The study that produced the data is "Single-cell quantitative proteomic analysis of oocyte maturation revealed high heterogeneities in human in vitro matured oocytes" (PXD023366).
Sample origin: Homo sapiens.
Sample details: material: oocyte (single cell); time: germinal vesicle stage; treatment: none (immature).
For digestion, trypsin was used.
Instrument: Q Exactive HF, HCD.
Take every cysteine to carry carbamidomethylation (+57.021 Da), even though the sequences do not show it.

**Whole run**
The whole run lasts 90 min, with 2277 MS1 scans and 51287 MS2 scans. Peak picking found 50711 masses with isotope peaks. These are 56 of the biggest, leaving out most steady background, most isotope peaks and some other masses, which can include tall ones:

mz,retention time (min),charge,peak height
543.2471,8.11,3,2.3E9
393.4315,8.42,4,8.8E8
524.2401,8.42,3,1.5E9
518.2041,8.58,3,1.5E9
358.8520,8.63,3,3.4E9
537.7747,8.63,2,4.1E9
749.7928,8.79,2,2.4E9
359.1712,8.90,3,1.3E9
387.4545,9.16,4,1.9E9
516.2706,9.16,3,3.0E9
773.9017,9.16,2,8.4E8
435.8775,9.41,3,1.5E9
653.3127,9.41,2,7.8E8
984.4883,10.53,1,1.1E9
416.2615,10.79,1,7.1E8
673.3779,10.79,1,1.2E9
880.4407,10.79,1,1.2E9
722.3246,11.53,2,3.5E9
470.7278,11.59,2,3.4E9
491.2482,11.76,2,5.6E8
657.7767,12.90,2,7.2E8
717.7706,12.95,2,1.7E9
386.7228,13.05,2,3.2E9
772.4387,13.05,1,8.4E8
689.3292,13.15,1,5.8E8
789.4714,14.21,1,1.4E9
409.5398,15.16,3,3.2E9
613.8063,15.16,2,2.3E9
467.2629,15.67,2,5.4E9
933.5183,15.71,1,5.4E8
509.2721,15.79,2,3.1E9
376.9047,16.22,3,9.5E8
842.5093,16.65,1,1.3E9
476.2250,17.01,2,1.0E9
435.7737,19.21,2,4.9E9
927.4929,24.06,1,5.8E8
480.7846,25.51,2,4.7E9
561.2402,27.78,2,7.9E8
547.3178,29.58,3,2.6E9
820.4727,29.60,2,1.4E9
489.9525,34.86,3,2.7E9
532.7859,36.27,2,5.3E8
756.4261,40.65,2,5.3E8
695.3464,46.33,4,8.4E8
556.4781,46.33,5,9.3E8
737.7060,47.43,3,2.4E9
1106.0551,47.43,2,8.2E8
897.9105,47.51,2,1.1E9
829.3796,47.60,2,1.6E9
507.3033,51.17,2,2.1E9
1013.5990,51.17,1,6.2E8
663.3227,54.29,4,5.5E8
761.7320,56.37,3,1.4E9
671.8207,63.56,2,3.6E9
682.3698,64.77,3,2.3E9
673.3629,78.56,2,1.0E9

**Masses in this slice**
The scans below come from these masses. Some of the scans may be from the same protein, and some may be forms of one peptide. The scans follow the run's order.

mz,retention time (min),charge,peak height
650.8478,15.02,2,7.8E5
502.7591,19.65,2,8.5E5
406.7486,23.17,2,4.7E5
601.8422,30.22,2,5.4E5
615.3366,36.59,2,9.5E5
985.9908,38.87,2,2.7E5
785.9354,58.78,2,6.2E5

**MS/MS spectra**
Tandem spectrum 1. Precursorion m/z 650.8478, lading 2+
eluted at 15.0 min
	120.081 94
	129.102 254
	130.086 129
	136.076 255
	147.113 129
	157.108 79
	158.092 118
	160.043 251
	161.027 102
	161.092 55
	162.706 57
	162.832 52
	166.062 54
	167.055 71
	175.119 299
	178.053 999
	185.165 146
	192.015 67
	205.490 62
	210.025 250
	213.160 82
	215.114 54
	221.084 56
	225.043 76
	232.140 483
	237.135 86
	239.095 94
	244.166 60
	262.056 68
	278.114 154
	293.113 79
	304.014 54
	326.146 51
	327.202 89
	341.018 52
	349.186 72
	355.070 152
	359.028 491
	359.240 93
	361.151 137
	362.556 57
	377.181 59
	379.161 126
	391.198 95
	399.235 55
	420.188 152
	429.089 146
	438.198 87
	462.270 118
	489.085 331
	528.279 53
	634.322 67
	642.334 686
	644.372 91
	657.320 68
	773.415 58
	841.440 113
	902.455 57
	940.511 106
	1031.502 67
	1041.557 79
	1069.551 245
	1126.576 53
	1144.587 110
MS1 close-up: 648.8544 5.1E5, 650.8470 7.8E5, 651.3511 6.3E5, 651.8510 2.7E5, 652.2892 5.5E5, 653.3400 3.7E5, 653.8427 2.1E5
Annotation:
y1-H2O: 157.108
y1-NH3: 158.092
y1: 175.119
y2-NH3: 215.114
y2: 232.140
b3: 399.235
b4: 528.279
precursor-NH3++: 642.334
y6: 644.372
b5: 657.320
y7: 773.415
b7: 841.440
y8: 902.455
b8: 940.511
y9: 1031.502
a9: 1041.557
b9: 1069.551
b10: 1126.576
y10: 1144.587
Candidate: RLEEELAVEGR (prob. 99%)
Protein: Centrosome-associated protein CEP250 (CEP250, Q9BV73)

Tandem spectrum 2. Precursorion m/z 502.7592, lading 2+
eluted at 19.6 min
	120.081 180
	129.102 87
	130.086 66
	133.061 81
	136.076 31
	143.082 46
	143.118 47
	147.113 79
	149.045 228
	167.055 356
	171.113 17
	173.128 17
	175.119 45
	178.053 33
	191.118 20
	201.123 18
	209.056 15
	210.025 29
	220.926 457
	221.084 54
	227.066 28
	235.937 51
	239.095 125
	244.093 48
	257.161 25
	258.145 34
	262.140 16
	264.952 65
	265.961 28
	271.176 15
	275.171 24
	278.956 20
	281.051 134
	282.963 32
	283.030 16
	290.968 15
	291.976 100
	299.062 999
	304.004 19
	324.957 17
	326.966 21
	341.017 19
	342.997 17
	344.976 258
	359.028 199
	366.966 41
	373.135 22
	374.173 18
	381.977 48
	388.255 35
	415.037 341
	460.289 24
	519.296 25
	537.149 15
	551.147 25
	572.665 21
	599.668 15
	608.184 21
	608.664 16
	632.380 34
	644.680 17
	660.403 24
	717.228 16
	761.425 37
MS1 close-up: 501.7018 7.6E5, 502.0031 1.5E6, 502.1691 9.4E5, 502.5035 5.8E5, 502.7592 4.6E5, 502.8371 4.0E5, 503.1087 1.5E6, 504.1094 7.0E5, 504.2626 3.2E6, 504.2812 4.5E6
Annotation:
y1-H2O: 129.102
y1-NH3: 130.086
y1: 147.113
b2-NH3: 227.066
b2: 244.093
y2-H2O: 257.161
y2-NH3: 258.145
y2: 275.171
b3: 373.135
y3: 388.255
y4: 519.296
y5: 632.380
y6: 761.425
Candidate: DQELMLQK (prob. 90%)
Protein: Centrosome-associated protein CEP250 (CEP250, Q9BV73)

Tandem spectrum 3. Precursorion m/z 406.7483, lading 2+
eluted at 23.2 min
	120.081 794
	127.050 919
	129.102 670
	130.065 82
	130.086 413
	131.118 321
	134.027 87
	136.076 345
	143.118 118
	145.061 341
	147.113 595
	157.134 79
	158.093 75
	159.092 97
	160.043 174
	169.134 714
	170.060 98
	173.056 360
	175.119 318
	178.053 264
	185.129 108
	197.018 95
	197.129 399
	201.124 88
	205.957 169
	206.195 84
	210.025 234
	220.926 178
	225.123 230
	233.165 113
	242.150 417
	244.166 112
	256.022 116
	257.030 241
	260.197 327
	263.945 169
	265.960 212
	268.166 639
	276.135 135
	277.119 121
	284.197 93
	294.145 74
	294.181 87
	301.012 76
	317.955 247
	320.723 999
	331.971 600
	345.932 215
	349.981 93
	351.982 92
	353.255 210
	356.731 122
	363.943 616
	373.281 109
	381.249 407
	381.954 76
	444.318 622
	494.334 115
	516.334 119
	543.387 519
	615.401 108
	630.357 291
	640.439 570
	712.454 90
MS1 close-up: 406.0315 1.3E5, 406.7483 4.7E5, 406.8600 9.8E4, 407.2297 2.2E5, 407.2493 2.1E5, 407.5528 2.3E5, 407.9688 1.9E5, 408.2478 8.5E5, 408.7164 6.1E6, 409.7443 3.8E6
Annotation:
y1-H2O: 129.102
y1-NH3: 130.086
a2: 145.061
y1: 147.113
b2: 173.056
y2: 260.197
int(PVA): 268.166
int(VAI): 284.197
y6++: 320.723
y3: 373.281
int(PVAI): 381.249
y4: 444.318
int(PVAIL): 494.334
y5: 543.387
y6: 640.439
Candidate: GDPVAILK (prob. 95%)
Protein: Ribosome-binding protein 1 (RRBP1, Q9P2E9)

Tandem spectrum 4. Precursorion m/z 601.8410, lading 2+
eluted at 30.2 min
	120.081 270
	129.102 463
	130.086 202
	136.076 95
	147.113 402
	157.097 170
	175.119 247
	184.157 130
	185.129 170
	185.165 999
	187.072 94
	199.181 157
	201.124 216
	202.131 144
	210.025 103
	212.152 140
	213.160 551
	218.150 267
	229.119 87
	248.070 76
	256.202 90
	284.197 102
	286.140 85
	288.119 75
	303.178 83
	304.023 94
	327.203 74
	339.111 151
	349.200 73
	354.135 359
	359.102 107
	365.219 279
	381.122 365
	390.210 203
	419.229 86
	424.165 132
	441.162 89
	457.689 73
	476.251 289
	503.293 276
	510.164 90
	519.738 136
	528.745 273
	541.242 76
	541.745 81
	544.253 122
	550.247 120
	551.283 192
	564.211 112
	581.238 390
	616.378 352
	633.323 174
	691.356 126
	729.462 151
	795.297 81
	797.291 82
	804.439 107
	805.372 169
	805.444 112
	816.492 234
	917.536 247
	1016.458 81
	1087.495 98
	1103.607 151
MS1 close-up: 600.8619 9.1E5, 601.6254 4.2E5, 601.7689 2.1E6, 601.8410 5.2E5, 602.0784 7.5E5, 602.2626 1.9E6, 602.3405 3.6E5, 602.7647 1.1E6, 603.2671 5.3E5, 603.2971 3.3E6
Annotation:
a2: 129.102
b2: 157.097
y1: 175.119
b3: 286.140
int(GET): 288.119
y2: 303.178
y3: 390.210
y4: 503.293
y5: 616.378
y6: 729.462
y7: 816.492
y8: 917.536
y10: 1103.607
Candidate: VGETSLLLSQR (prob. 99%)
Protein: Centrosome-associated protein CEP250 (CEP250, Q9BV73)

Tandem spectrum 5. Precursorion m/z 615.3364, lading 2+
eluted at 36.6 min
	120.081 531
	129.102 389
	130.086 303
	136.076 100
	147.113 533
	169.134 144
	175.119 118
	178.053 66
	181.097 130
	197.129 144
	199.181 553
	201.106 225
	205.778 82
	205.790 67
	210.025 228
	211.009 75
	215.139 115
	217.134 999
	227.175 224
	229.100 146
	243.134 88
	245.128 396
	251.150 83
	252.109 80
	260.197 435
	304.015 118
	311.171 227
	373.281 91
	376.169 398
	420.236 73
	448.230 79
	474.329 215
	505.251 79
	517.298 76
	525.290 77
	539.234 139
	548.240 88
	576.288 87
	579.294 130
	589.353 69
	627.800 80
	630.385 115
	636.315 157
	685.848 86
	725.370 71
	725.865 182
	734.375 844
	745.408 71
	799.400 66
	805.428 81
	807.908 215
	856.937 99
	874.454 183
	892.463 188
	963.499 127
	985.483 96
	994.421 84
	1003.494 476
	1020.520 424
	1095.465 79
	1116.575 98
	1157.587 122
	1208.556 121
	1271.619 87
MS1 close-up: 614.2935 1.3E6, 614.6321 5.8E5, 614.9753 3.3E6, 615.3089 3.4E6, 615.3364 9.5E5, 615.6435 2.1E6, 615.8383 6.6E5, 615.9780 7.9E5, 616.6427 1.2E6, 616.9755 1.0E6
Annotation:
y1-H2O: 129.102
y1-NH3: 130.086
y1: 147.113
a2: 199.181
b2: 227.175
y2: 260.197
y4: 517.298
y5: 630.385
y6: 745.408
y7: 874.454
y8-H2O: 985.483
y8: 1003.494
y9: 1116.575
Candidate: ILEEDLEQIK (prob. 99%)
Protein: Centrosome-associated protein CEP250 (CEP250, Q9BV73)
Looks chimeric with: MPFPVNHGASSEDTLLK [z=3] - b2 229.100, y3 373.281, b3 376.169, y4 474.329, y5 589.353, y7 805.428, y8 892.463, y9 963.499, y10 1020.520, y11 1157.587, y12 1271.619

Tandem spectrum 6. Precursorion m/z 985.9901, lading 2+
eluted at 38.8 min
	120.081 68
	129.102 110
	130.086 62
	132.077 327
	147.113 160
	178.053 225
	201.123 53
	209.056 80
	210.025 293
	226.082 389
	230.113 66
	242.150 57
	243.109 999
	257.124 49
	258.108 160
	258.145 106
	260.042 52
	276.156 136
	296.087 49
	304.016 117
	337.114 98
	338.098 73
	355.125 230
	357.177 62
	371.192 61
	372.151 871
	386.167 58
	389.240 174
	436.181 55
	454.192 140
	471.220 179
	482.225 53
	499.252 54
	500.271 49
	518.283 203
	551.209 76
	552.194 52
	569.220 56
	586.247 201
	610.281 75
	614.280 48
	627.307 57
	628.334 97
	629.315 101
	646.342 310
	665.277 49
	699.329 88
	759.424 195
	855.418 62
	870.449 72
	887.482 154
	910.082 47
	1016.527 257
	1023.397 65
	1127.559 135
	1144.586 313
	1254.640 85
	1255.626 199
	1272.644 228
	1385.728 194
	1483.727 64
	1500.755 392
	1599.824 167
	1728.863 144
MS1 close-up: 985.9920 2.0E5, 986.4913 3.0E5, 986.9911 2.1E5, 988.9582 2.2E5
Annotation:
y1-H2O: 129.102
y1-NH3: 130.086
y1: 147.113
b2-NH3: 226.082
int(QE-CO): 230.113
int(LQ): 242.150
b2: 243.109
int(QQ): 257.124
int(QE): 258.108
y2-H2O: 258.145
y2: 276.156
b3-NH3: 355.125
int(QEV): 357.177
int(EQI): 371.192
b3: 372.151
int(QQE): 386.167
y3: 389.240
b4-NH3: 454.192
b4: 471.220
int(LQQE): 499.252
y4-H2O: 500.271
y4: 518.283
b5-NH3: 569.220
b5: 586.247
y5-H2O: 628.334
y5-NH3: 629.315
y5: 646.342
b6: 699.329
y6: 759.424
y7: 887.482
y8: 1016.527
y9-NH3: 1127.559
y9: 1144.586
y10-H2O: 1254.640
y10-NH3: 1255.626
y10: 1272.644
y11: 1385.728
y12-NH3: 1483.727
y12: 1500.755
y13: 1599.824
y14: 1728.863
Candidate: NQEVDLQQEQIQELEK (prob. 99%)
Protein: Centrosome-associated protein CEP250 (CEP250, Q9BV73)

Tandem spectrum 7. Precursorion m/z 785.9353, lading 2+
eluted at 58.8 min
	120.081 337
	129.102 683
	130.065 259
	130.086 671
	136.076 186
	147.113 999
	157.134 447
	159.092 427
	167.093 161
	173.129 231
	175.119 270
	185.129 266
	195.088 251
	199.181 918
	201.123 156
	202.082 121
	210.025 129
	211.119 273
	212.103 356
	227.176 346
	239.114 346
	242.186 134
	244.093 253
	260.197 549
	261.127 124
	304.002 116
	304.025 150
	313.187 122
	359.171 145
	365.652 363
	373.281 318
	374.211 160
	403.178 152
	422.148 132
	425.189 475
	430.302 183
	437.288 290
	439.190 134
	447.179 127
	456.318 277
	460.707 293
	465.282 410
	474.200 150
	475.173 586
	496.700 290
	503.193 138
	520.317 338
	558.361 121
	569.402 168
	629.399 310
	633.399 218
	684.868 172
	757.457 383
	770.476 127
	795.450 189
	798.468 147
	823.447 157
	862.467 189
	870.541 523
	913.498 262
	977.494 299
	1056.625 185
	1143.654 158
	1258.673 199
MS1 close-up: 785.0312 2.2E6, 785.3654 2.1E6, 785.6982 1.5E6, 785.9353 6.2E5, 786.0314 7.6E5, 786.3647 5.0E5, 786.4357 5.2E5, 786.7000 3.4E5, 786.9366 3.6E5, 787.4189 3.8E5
Annotation:
y1-H2O: 129.102
y1-NH3: 130.086
y1: 147.113
a2: 157.134
imm W: 159.092
b2: 185.129
y2-H2O: 242.186
y2: 260.197
b3: 313.187
y4: 430.302
y5: 558.361
y6: 629.399
y12-H2O++: 684.868
y7: 757.457
y8: 870.541
y9: 1056.625
y10: 1143.654
y11: 1258.673
Candidate: ALQDSWLQAQAVLK (prob. 99%)
Protein: Centrosome-associated protein CEP250 (CEP250, Q9BV73)

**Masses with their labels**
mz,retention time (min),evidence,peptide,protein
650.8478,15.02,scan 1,RLEEELAVEGR,CEP250
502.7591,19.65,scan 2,DQELMLQK,CEP250
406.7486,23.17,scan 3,GDPVAILK,RRBP1
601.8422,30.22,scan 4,VGETSLLLSQR,CEP250
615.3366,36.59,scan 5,ILEEDLEQIK,CEP250
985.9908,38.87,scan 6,NQEVDLQQEQIQELEK,CEP250
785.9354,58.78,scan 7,ALQDSWLQAQAVLK,CEP250

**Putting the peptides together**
- Scans 1, 2, 4, 5, 6 and 7: 6 peptides of Centrosome-associated protein CEP250 (CEP250, Q9BV73). These scans cover residues 1469-1484, 1657-1664, 1680-1689, 1766-1776, 1870-1880 and 1923-1936 of its 2442 residues.